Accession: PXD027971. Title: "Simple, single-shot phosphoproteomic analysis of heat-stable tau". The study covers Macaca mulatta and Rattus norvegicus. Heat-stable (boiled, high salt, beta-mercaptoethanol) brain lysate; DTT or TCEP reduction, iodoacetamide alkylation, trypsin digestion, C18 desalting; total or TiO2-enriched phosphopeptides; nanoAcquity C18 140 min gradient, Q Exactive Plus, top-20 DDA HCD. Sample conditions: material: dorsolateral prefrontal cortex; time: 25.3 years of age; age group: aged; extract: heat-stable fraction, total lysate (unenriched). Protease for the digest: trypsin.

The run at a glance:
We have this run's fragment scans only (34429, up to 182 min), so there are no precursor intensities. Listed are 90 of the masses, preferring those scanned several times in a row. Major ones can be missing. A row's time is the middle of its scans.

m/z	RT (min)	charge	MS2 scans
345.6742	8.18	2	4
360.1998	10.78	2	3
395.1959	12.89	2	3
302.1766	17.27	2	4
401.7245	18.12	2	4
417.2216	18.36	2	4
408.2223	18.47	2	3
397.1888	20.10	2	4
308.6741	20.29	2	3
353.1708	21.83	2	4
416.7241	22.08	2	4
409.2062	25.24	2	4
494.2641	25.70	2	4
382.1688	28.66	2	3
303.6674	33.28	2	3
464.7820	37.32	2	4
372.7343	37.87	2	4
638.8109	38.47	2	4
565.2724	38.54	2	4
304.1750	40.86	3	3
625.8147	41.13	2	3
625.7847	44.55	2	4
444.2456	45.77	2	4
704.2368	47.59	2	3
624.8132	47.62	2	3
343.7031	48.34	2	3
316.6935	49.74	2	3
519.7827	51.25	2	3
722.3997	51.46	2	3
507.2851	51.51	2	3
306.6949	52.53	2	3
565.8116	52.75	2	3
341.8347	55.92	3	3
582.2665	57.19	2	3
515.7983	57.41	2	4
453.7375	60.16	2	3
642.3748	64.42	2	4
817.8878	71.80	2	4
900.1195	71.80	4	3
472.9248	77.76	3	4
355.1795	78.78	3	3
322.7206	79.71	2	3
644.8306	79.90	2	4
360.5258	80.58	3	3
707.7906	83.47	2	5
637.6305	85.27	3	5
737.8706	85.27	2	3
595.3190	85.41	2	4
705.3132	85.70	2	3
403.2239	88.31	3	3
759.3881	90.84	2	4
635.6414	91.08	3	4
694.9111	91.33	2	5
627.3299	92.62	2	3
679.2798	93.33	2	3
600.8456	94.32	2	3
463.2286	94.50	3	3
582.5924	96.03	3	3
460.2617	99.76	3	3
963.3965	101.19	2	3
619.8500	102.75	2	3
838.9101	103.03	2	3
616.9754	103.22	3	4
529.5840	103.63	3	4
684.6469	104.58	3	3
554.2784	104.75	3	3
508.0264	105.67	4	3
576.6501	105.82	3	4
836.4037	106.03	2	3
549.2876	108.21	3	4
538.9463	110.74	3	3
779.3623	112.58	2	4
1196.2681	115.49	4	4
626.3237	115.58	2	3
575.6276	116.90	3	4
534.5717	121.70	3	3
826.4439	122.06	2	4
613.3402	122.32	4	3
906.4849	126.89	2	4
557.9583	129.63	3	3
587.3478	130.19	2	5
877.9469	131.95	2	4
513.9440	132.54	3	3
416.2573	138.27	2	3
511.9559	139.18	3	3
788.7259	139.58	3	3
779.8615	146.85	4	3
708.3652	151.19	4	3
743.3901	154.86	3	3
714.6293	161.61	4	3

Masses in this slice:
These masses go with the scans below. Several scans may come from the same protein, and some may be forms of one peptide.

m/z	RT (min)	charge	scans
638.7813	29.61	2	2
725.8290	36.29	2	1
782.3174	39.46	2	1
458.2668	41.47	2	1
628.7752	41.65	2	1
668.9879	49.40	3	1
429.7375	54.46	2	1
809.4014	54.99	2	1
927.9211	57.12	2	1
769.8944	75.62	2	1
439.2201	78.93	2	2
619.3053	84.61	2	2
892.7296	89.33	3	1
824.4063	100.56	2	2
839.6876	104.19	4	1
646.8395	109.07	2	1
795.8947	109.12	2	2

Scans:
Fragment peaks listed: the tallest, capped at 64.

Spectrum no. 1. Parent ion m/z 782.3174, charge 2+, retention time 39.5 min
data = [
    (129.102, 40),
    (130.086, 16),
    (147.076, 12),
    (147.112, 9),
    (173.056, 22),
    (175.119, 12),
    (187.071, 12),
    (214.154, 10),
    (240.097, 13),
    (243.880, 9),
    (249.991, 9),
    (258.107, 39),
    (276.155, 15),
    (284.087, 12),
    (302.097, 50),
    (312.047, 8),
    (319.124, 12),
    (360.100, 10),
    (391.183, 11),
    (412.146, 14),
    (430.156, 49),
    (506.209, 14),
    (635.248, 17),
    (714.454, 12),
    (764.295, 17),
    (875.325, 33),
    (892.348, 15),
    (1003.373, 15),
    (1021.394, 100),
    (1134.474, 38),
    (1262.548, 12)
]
Putative peptide: DGEQIEQEEDDEK
Match probability: 99%
Peak assignments: 129.10 (y1-H2O), 130.09 (y1-NH3), 147.11 (y1), 173.06 (b2), 187.07 (internal GE), 240.10 (internal EQ-H2O), 258.11 (internal EQ), 276.16 (y2), 284.09 (b3-H2O), 302.10 (b3), 391.18 (y3), 412.15 (b4-H2O), 430.16 (b4), 506.21 (y4), 635.25 (y5), 764.30 (y6), 875.33 (y7-NH3), 892.35 (y7), 1003.37 (y8-H2O), 1021.39 (y8), 1134.47 (y9), 1262.55 (y10)

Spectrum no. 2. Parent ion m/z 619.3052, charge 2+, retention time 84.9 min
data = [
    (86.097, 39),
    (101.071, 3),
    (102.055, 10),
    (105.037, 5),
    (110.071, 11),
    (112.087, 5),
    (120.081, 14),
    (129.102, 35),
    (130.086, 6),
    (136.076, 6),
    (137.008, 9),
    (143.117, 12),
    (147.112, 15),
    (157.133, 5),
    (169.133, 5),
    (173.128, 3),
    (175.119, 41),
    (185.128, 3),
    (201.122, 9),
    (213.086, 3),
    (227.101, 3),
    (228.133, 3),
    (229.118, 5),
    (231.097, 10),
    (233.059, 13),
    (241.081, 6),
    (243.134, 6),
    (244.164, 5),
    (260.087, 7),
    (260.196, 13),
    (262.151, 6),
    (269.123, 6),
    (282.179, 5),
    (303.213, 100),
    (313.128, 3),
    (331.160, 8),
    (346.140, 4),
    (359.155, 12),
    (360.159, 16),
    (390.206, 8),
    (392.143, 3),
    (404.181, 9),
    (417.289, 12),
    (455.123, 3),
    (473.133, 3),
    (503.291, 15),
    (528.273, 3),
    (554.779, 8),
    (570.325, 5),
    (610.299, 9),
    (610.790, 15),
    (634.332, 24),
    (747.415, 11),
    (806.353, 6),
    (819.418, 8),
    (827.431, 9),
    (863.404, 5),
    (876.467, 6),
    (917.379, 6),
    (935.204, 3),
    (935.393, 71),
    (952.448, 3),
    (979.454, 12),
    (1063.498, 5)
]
Putative peptide: no peptide assigned

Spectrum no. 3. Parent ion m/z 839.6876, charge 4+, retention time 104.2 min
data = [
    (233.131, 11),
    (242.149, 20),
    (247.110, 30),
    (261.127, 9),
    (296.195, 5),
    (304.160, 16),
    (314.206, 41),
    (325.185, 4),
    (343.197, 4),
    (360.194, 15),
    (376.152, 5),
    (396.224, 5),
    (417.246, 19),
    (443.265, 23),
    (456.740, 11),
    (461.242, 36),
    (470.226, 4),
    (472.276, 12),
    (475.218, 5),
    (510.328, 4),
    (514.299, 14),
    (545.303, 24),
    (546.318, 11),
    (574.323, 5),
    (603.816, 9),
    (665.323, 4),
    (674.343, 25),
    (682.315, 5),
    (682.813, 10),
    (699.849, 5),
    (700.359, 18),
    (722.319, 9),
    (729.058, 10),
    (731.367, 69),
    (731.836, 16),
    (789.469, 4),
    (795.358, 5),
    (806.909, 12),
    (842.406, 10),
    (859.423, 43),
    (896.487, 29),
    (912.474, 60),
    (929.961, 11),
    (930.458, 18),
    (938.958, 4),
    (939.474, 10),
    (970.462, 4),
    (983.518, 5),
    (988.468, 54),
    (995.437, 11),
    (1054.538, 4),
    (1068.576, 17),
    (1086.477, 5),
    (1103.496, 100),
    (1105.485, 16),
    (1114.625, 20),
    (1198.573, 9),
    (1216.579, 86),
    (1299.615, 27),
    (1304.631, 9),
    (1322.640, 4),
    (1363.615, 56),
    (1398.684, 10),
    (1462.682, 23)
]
Putative peptide: APPASKPTPAPVPT(+79.97)PTGAASPLAAAAAPATEAPQAK picked at isotope +2
Match probability: 30%
Other candidates: APPASKPTPAPVPTPTGAAS(+79.97)PLAAAAAPATEAPQAK picked at isotope +2 (confidence 20%); APPASKPT(+79.97)PAPVPTPTGAASPLAAAAAPATEAPQAK picked at isotope +2 (confidence 5%); another sequence or form (confidence 45%)
Positional isomers that this scan does not fully resolve.
Peak assignments for the first candidate: 325.19 (b7^2), 443.27 (y4), 456.74 (y9^2), 514.30 (y5), 912.47 (y9), 929.96 (b20-H2O^2), 930.46 (b20-NH3^2), 938.96 (b20^2), 983.52 (y10), 1054.54 (y11), 1114.63 (b12)

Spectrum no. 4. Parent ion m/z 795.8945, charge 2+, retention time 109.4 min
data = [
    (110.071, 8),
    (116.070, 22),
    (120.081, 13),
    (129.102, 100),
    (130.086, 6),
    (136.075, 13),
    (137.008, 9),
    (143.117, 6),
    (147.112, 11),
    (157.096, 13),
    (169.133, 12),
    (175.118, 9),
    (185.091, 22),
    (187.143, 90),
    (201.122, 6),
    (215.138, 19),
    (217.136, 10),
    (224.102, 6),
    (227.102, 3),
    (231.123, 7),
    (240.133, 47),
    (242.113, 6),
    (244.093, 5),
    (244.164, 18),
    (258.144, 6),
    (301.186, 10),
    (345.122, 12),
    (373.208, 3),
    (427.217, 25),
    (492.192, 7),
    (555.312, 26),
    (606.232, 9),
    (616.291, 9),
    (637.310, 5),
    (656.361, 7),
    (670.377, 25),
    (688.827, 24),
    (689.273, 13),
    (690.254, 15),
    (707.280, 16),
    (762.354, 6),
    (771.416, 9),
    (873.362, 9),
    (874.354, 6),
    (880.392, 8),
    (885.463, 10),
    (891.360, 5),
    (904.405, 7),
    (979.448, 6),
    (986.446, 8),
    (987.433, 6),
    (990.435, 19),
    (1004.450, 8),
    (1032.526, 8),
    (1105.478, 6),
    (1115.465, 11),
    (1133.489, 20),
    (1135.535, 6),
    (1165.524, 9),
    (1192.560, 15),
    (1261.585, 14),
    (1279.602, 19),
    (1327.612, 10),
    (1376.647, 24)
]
Putative peptide: TLPSGCFNTPSIEKP
Match probability: 99%
Peak assignments: 116.07 (y1), 120.08 (immonium F), 187.14 (a2), 215.14 (b2), 224.10 (internal PSG-H2O), 242.11 (internal PSG), 244.16 (y2), 345.12 (internal PSGC), 373.21 (y3), 427.22 (internal PSIE), 492.19 (internal PSGCF), 555.31 (y5-H2O), 606.23 (internal PSGCFN), 670.38 (y6), 688.83 (y13^2), 771.42 (y7), 885.46 (y8), 1032.53 (y9), 1105.48 (b11), 1135.54 (y10), 1192.56 (y11), 1261.59 (y12-H2O), 1279.60 (y12), 1376.65 (y13)

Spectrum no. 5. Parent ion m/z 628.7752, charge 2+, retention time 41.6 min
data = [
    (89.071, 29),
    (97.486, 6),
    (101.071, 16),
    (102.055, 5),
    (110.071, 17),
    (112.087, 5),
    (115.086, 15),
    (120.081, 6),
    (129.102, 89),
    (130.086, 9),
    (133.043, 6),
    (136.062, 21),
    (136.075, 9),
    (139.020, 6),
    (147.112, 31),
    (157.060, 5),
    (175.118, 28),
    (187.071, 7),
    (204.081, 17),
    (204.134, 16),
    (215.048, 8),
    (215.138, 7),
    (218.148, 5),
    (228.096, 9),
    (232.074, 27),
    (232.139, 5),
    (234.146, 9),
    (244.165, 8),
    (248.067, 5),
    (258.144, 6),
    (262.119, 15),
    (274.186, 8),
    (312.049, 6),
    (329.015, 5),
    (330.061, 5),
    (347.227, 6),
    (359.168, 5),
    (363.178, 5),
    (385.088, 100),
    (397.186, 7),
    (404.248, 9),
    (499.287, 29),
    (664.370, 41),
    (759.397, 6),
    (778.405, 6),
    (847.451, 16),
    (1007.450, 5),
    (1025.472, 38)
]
Putative peptide: AC(+57.02)SC(+57.02)NPYGTVK
Match probability: 99%
Peak assignments: 129.10 (y1-H2O), 130.09 (y1-NH3), 133.04 (immonium C(cam)), 136.08 (immonium Y), 147.11 (y1), 204.08 (a2), 232.07 (b2), 258.14 (internal GTV), 347.23 (y3), 404.25 (y4), 664.37 (y6), 778.41 (y7), 1007.45 (y9-H2O), 1025.47 (y9)

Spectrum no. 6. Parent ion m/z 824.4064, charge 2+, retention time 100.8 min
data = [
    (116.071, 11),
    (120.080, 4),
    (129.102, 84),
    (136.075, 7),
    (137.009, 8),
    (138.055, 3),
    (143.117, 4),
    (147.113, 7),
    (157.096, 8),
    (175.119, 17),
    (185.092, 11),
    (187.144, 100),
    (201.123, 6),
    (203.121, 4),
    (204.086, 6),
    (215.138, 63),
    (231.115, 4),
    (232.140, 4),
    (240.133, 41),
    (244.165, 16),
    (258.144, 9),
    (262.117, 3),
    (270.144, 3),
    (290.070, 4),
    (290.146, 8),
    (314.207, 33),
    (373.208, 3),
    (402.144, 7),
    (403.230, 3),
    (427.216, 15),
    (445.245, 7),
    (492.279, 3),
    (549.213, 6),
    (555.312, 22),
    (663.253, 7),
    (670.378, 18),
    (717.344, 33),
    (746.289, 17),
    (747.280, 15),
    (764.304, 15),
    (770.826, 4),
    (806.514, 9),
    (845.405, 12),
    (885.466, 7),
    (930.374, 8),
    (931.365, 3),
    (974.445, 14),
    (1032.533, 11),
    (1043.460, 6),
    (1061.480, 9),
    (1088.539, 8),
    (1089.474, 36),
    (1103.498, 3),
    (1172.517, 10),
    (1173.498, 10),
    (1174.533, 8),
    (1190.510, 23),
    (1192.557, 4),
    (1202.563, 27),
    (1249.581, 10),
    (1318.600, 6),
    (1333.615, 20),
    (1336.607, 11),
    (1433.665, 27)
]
Compared with scan 4, this peptide measures about 57.02 Da heavier. Shared peaks include scan 4's b2, y1, y2, y3, y6, y8 and y9. Shifted by that mass, divided by the ion's charge: that scan's y10 to 1192.56, y11 to 1249.58, y12 to 1336.61, y13 to 1433.67, y13^2 to 717.34.
Putative peptide: TLPSGC(+57.02)FNTPSIEKP
Match probability: 99%
Peak assignments: 116.07 (y1), 120.08 (immonium F), 187.14 (a2), 215.14 (b2), 244.17 (y2), 373.21 (y3), 402.14 (internal PSGC(+57.02)), 427.22 (internal PSIE), 549.21 (internal PSGC(+57.02)F), 555.31 (y5-H2O), 663.25 (internal PSGC(+57.02)FN), 670.38 (y6), 717.34 (y13^2), 885.47 (y8), 1032.53 (y9), 1174.53 (y10-H2O), 1192.56 (y10), 1249.58 (y11), 1318.60 (y12-H2O), 1336.61 (y12), 1433.67 (y13)

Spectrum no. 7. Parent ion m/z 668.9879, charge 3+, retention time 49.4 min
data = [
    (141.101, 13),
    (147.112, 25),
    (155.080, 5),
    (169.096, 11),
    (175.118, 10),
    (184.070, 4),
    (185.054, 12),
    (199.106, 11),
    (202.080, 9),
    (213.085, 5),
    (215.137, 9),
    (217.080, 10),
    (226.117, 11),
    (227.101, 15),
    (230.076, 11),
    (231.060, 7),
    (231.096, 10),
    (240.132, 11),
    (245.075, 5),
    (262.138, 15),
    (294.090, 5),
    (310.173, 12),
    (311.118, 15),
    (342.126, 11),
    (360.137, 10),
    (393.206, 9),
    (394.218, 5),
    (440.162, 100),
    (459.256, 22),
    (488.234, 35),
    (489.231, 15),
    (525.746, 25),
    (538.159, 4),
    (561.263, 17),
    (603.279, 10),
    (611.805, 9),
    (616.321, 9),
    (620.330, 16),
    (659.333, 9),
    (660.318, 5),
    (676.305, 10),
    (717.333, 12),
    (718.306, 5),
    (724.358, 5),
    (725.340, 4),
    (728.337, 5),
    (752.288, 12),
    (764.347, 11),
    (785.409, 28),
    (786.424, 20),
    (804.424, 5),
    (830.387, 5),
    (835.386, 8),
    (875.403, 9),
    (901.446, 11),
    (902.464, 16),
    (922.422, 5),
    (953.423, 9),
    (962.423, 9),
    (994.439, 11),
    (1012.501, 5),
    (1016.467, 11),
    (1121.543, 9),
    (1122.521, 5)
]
Putative peptide: (-17.03)-QEAPSTKGPDPEPTQPGASK
Match probability: 90%
Peak assignments: 147.11 (y1), 213.09 (a2), 393.21 (y8^2), 459.26 (y5), 603.28 (y12-H2O^2), 725.34 (b7), 764.35 (b8-H2O), 785.41 (y8), 994.44 (b10)

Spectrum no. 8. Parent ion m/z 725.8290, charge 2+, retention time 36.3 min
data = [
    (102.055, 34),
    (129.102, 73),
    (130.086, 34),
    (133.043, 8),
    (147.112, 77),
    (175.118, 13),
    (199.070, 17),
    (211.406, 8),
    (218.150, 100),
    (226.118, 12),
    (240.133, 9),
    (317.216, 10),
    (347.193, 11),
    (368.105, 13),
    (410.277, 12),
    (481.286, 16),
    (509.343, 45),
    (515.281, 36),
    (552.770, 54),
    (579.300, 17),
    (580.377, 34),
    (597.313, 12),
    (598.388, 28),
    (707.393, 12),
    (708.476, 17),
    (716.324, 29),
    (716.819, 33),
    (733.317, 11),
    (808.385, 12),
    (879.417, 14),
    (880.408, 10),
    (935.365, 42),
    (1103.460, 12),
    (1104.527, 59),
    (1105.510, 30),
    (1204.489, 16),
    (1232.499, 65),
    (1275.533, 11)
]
Putative peptide: unknown

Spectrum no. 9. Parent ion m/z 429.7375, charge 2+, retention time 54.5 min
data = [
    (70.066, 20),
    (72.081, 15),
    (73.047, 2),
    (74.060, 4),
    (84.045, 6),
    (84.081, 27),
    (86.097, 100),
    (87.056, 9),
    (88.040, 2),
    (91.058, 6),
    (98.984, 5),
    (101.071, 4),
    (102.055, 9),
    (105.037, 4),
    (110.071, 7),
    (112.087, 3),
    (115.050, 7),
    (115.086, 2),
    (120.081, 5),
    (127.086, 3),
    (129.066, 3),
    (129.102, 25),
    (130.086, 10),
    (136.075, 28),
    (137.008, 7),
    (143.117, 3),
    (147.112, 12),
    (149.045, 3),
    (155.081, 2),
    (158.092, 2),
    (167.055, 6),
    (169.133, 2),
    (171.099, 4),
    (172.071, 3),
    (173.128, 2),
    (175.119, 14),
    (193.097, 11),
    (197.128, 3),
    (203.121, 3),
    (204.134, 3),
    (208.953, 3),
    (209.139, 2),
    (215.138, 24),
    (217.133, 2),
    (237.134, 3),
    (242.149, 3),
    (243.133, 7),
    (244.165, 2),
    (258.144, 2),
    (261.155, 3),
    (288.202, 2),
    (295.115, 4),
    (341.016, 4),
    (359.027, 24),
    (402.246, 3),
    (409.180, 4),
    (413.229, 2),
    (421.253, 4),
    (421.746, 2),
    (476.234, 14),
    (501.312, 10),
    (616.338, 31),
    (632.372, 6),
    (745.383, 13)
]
Putative peptide: LEDVNIR
Match probability: 99%
Peak assignments: 72.08 (immonium V), 84.05 (immonium E-H2O), 86.10 (immonium L/I), 87.06 (immonium N), 88.04 (immonium D), 102.06 (immonium E), 112.09 (immonium R-NH3), 158.09 (y1-NH3), 175.12 (y1), 215.14 (a2), 243.13 (b2), 288.20 (y2), 402.25 (y3), 501.31 (y4), 616.34 (y5), 745.38 (y6)

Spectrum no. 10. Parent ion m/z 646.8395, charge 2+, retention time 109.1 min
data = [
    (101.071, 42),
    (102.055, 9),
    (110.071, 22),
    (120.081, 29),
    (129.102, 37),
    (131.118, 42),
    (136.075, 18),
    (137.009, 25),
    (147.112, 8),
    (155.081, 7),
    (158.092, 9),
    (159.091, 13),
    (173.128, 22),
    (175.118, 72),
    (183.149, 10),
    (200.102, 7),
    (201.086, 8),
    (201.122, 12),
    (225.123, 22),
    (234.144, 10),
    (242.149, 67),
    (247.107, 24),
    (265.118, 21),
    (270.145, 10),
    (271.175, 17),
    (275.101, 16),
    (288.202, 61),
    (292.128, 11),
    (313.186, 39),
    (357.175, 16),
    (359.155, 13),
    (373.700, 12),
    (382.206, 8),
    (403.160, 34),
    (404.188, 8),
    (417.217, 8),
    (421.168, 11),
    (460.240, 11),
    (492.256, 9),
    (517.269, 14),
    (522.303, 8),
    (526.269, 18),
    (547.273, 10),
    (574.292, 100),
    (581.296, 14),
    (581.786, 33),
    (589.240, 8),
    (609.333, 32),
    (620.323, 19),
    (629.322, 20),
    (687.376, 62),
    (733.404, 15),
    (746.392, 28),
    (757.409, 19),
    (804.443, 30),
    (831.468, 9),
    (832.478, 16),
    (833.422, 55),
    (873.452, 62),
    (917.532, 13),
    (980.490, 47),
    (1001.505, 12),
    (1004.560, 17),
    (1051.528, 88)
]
Putative peptide: LQAFSHSFSIR
Match probability: 99%
Peak assignments: 101.07 (immonium Q), 110.07 (immonium H), 120.08 (immonium F), 158.09 (y1-NH3), 173.13 (internal SI-CO), 175.12 (y1), 200.10 (internal QA), 201.12 (internal SI), 225.12 (b2-NH3), 242.15 (b2), 271.18 (y2-NH3), 288.20 (y2), 313.19 (b3), 373.70 (y6^2), 417.22 (y7^2), 522.30 (y4), 526.27 (y9^2), 581.30 (y10-H2O^2), 581.79 (y10-NH3^2), 609.33 (y5), 746.39 (y6), 833.42 (y7), 980.49 (y8), 1051.53 (y9)
Looks chimeric with: EYQWIGLNDR, charge 2, m/z 647.31; its peaks: 404.19 (y3), 421.17 (b3), 517.27 (y4), 574.29 (y5), 687.38 (y6), 873.45 (y7)

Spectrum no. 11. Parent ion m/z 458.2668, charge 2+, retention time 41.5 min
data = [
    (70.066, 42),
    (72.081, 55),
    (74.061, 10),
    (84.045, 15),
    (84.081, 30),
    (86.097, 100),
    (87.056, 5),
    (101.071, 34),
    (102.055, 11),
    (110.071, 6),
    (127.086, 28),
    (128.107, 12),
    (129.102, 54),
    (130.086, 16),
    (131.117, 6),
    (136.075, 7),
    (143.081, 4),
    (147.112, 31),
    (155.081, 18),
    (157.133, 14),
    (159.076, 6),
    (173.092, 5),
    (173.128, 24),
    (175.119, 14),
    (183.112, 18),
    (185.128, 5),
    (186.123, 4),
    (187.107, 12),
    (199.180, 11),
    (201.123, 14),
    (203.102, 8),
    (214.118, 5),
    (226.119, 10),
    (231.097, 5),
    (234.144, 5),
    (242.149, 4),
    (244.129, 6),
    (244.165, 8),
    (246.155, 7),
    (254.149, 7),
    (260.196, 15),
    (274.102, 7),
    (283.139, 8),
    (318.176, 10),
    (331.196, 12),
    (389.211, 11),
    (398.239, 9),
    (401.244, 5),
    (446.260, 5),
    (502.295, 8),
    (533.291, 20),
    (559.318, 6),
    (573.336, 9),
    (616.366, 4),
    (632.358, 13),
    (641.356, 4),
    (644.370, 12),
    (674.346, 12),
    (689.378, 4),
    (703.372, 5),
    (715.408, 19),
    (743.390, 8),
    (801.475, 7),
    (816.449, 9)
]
Putative peptide: VTAAALAGNK
Match probability: 99%
Peak assignments: 72.08 (immonium V), 74.06 (immonium T), 84.08 (immonium K-NH3), 86.10 (immonium L/I), 87.06 (immonium N), 129.10 (y1-H2O), 130.09 (y1-NH3), 147.11 (y1), 173.13 (a2), 183.11 (b2-H2O), 201.12 (b2), 214.12 (internal AAA), 242.15 (internal LAG), 244.13 (y2-NH3), 244.17 (a3), 254.15 (b3-H2O), 318.18 (y3), 389.21 (y4), 502.30 (y5), 573.34 (y6), 644.37 (y7), 715.41 (y8), 816.45 (y9)
Looks chimeric with: GPQVSGELK, charge 2, m/z 457.75; its peaks: 155.08 (b2), 260.20 (y2), 283.14 (b3), 446.26 (y4), 533.29 (y5), 632.36 (y6)

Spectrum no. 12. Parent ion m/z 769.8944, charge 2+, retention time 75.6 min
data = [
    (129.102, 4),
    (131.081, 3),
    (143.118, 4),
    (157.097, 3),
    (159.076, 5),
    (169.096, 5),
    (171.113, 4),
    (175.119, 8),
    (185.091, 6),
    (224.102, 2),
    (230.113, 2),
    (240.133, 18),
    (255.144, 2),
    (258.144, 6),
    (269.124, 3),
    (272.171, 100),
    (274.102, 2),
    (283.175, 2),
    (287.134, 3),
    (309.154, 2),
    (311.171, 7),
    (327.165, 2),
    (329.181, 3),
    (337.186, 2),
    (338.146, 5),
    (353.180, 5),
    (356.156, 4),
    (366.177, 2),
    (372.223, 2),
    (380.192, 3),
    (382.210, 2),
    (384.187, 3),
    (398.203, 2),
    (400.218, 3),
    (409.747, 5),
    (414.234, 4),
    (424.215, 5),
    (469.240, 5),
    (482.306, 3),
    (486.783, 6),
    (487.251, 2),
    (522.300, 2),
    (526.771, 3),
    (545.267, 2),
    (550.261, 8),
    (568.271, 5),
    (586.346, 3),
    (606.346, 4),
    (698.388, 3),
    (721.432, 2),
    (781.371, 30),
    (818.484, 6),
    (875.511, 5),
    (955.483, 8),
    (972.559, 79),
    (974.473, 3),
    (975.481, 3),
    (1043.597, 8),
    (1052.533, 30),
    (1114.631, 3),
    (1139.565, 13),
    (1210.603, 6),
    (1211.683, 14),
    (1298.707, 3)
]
Putative peptide: GLSAASPPLAETGDPR
Match probability: 99%
Peak assignments: 131.08 (internal SA-CO), 143.12 (a2), 157.10 (internal SP-CO), 159.08 (internal SA), 171.11 (b2), 175.12 (y1), 185.09 (internal SP), 230.11 (internal SAA), 240.13 (b3-H2O), 255.14 (y2-NH3), 258.14 (b3), 272.17 (y2), 274.10 (internal TGD), 311.17 (b4-H2O), 327.17 (internal AASP), 329.18 (b4), 353.18 (internal ASPP), 372.22 (a5), 382.21 (b5-H2O), 400.22 (b5), 469.24 (b6-H2O), 487.25 (b6), 526.77 (y10^2), 545.27 (y5), 955.48 (y9), 1052.53 (y10), 1139.57 (y11), 1210.60 (y12)

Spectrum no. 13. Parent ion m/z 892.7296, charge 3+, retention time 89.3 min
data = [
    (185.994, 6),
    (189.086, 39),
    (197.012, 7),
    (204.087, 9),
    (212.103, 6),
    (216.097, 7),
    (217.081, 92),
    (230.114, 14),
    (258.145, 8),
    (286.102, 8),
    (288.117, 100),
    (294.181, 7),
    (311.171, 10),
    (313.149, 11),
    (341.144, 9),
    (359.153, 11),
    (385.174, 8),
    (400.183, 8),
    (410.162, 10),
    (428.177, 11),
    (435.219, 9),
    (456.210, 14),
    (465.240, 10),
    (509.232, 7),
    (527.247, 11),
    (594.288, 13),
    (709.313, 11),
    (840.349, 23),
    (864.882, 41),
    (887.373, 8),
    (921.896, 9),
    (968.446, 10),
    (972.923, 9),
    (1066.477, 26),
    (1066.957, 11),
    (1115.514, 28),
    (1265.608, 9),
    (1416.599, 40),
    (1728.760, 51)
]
Putative peptide: SEAASVSTTNPSQGEDFKMDEGNFK
Match probability: 99%
Peak assignments: 189.09 (a2), 212.10 (internal NP), 216.10 (internal TN), 217.08 (b2), 230.11 (internal AAS), 258.15 (internal ASV), 288.12 (b3), 294.18 (y2), 313.15 (internal TNP), 341.14 (b4-H2O), 359.15 (b4), 400.18 (internal TNPS), 428.18 (b5-H2O), 465.24 (y4), 527.25 (b6-H2O), 594.29 (y5), 709.31 (y6), 840.35 (y7), 864.88 (y15^2), 921.90 (y16^2), 968.45 (y8), 1066.48 (y19^2), 1115.51 (y9), 1416.60 (y12), 1728.76 (y15)

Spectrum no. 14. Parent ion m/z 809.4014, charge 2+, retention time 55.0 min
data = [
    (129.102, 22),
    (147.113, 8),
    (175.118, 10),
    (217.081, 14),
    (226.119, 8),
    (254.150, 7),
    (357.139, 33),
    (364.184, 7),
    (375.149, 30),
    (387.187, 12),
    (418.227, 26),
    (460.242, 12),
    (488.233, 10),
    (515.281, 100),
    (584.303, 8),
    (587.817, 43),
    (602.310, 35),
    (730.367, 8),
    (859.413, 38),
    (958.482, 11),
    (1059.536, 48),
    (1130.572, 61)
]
Putative peptide: TDTGIATVEQSPPSSK
Match probability: 99%
Peak assignments: 129.10 (y1-H2O), 147.11 (y1), 217.08 (b2), 357.14 (b4-H2O), 375.15 (b4), 387.19 (internal DTGI), 418.23 (y4), 460.24 (a5), 488.23 (b5), 515.28 (y5), 584.30 (y6-H2O), 602.31 (y6), 730.37 (y7), 859.41 (y8), 958.48 (y9), 1059.54 (y10), 1130.57 (y11)

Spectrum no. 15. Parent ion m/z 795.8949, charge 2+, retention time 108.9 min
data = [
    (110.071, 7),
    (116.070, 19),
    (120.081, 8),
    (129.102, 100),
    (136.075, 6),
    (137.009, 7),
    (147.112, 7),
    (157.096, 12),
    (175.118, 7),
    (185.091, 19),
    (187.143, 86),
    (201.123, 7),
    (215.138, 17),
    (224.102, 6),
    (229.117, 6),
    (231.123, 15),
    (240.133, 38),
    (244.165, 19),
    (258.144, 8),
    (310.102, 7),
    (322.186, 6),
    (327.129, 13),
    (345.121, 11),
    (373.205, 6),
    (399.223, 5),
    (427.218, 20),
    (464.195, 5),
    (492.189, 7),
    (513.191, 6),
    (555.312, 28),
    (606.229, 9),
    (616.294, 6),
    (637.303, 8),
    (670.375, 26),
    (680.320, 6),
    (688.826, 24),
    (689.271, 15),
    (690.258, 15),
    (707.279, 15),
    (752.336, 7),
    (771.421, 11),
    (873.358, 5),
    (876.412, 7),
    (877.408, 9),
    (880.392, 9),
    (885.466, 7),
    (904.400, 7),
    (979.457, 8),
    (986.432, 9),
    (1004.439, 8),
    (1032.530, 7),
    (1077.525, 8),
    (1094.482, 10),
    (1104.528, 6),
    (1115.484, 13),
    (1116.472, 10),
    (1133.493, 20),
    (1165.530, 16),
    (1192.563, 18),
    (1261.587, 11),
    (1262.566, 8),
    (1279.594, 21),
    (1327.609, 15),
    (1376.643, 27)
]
Same precursor as scan 4. Shared peaks include scan 4's y6, y7, y8, y9, y11, y12, y13 and y13^2.
Putative peptide: TLPSGCFNTPSIEKP
Match probability: 99%
Peak assignments: 116.07 (y1), 120.08 (immonium F), 187.14 (a2), 215.14 (b2), 244.17 (y2), 345.12 (internal PSGC), 373.21 (y3), 399.22 (b4), 427.22 (internal PSIE), 492.19 (internal PSGCF), 555.31 (y5-H2O), 606.23 (internal PSGCFN), 670.38 (y6), 680.32 (y13-NH3^2), 688.83 (y13^2), 771.42 (y7), 885.47 (y8), 1032.53 (y9), 1192.56 (y11), 1261.59 (y12-H2O), 1262.57 (y12-NH3), 1279.59 (y12), 1376.64 (y13)

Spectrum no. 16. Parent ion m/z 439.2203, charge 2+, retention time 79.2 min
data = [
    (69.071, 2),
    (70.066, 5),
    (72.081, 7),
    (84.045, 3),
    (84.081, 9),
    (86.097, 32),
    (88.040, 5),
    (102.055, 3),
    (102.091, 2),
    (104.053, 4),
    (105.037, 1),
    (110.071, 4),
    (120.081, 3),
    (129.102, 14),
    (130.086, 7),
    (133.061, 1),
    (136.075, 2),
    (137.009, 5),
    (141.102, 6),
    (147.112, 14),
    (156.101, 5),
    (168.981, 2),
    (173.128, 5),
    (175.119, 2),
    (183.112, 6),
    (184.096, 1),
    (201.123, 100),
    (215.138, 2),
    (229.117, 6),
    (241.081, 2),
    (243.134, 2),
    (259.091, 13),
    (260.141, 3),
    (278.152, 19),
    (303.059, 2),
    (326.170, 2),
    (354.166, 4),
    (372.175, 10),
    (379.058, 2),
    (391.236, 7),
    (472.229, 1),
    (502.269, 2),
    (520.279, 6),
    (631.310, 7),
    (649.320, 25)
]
Putative peptide: DIEEIMK
Match probability: 99%
Peak assignments: 84.05 (immonium E-H2O), 84.08 (immonium K-NH3), 86.10 (immonium L/I), 88.04 (a1), 102.06 (immonium E), 104.05 (immonium M), 129.10 (y1-H2O), 130.09 (y1-NH3), 147.11 (y1), 201.12 (a2), 215.14 (internal IE-CO), 229.12 (b2), 241.08 (internal EE-H2O), 243.13 (internal IE), 259.09 (internal EE), 260.14 (y2-H2O), 278.15 (y2), 354.17 (internal IEE-H2O), 372.18 (internal IEE), 391.24 (y3), 502.27 (y4-H2O), 520.28 (y4), 631.31 (y5-H2O), 649.32 (y5)

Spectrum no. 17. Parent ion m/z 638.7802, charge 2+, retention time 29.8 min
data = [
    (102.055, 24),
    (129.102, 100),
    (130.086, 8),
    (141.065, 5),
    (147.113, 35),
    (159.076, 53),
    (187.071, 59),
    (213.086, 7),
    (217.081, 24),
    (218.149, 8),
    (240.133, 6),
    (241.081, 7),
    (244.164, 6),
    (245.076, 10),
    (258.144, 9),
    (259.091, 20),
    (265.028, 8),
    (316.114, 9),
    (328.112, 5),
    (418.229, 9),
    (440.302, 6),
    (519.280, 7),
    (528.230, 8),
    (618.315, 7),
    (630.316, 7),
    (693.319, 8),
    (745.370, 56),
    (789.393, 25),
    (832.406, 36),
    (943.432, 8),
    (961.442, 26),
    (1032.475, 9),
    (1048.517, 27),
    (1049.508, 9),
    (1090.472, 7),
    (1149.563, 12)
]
Putative peptide: DAEESPETAEAK
Match probability: 99%
Peak assignments: 102.06 (immonium E), 129.10 (y1-H2O), 130.09 (y1-NH3), 147.11 (y1), 159.08 (a2), 187.07 (b2), 217.08 (internal ES), 218.15 (y2), 241.08 (internal EE-H2O), 259.09 (internal EE), 316.11 (b3), 418.23 (y4), 519.28 (y5), 528.23 (internal PETAE), 630.32 (y6-H2O), 745.37 (y7), 832.41 (y8), 943.43 (y9-H2O), 961.44 (y9), 1090.47 (y10)

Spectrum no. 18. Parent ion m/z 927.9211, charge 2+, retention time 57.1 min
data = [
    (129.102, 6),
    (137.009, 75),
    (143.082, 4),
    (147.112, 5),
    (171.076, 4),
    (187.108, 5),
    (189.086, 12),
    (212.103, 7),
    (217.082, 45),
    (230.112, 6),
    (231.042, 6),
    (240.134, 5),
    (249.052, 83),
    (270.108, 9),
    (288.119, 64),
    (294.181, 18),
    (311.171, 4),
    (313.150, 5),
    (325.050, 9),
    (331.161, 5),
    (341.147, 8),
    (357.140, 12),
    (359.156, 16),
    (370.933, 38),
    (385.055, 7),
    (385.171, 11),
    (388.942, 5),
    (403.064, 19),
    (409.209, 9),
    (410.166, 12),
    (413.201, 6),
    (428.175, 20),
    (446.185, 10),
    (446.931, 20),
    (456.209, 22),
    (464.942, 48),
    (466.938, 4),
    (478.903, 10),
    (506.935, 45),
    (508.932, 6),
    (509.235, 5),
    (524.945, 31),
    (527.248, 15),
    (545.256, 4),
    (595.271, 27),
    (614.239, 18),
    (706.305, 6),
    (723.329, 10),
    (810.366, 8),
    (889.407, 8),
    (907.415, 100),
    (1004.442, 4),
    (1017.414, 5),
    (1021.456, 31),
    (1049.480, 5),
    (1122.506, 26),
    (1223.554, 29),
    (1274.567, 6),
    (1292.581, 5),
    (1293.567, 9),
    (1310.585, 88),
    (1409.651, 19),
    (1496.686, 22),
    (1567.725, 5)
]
Against scan 13, this peptide measures about 821.34 Da lighter. The peaks in common include scan 13's b2, b3, b4 and y2. Shifted by that mass: scan 13's y8 to 147.11 (y1 here), y12 to 595.27 (y5 here), y15 to 907.42 (y8 here).
Putative peptide: SEAASVSTTNPSQGEDFK
Match probability: 99%
Peak assignments: 129.10 (y1-H2O), 143.08 (internal AA), 147.11 (y1), 187.11 (internal SV), 189.09 (a2), 212.10 (internal NP), 217.08 (b2), 230.11 (internal AAS), 270.11 (b3-H2O), 288.12 (b3), 294.18 (y2), 313.15 (internal TNP), 331.16 (a4), 341.15 (b4-H2O), 359.16 (b4), 409.21 (y3), 428.18 (b5-H2O), 446.19 (b5), 527.25 (b6-H2O), 545.26 (b6), 595.27 (y5), 614.24 (internal PSQGED), 706.31 (y6-NH3), 723.33 (y6), 810.37 (y7), 889.41 (y8-H2O), 907.42 (y8), 1021.46 (y9), 1122.51 (y10), 1223.55 (y11), 1292.58 (y12-H2O), 1293.57 (y12-NH3), 1310.59 (y12), 1409.65 (y13), 1496.69 (y14), 1567.73 (y15)

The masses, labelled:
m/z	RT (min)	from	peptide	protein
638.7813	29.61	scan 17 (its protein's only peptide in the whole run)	DAEESPETAEAK	PPP6R3 (rests on one peptide)
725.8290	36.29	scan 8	not assigned	-
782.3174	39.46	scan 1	DGEQIEQEEDDEK	NCAM1
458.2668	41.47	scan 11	VTAAALAGNK	TPR
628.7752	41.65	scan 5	AC(+57.02)SC(+57.02)NPYGTVK	LAMC1
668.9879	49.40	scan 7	(-17.03)-QEAPSTKGPDPEPTQPGASK	NCAM1
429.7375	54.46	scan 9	LEDVNIR	a variant or close relative of TPD52
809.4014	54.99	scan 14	TDTGIATVEQSPPSSK	BOD1L1
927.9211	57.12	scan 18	SEAASVSTTNPSQGEDFK	NCAM1
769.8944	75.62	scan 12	GLSAASPPLAETGDPR	PCSK1N
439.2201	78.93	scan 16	DIEEIMK	LAMC1
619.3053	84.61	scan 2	not assigned	-
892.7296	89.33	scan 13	SEAASVSTTNPSQGEDFKMDEGNFK	NCAM1
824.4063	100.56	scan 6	TLPSGC(+57.02)FNTPSIEKP	LAMC1
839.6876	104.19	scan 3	APPASKPTPAPVPT(+79.97)PTGAASPLAAAAAPATEAPQAK picked at isotope +2 (only a guess)	NCAM1, if the peptide is right
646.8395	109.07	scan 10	LQAFSHSFSIR	TPD52
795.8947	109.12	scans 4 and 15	TLPSGCFNTPSIEKP	LAMC1

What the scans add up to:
- Scans 1, 7, 13 and 18: 4 peptides of Neural cell adhesion molecule 1 (NCAM1, A0A1D5R867). These scans cover residues 235-247, 976-995 and 1009-1033 of its 1119 residues. Scan 3 may belong here too.
- Scans 4, 5, 6, 15 and 16: 3 peptides of Laminin subunit gamma-1 (LAMC1, F6WVB2). These scans cover residues 882-892, 1577-1583 and 1594-1608 of its 1608 residues.
- Scans 9 and 10: 2 peptides of Tumor protein D52 (TPD52, A0A5F7ZU92) or of its close relatives.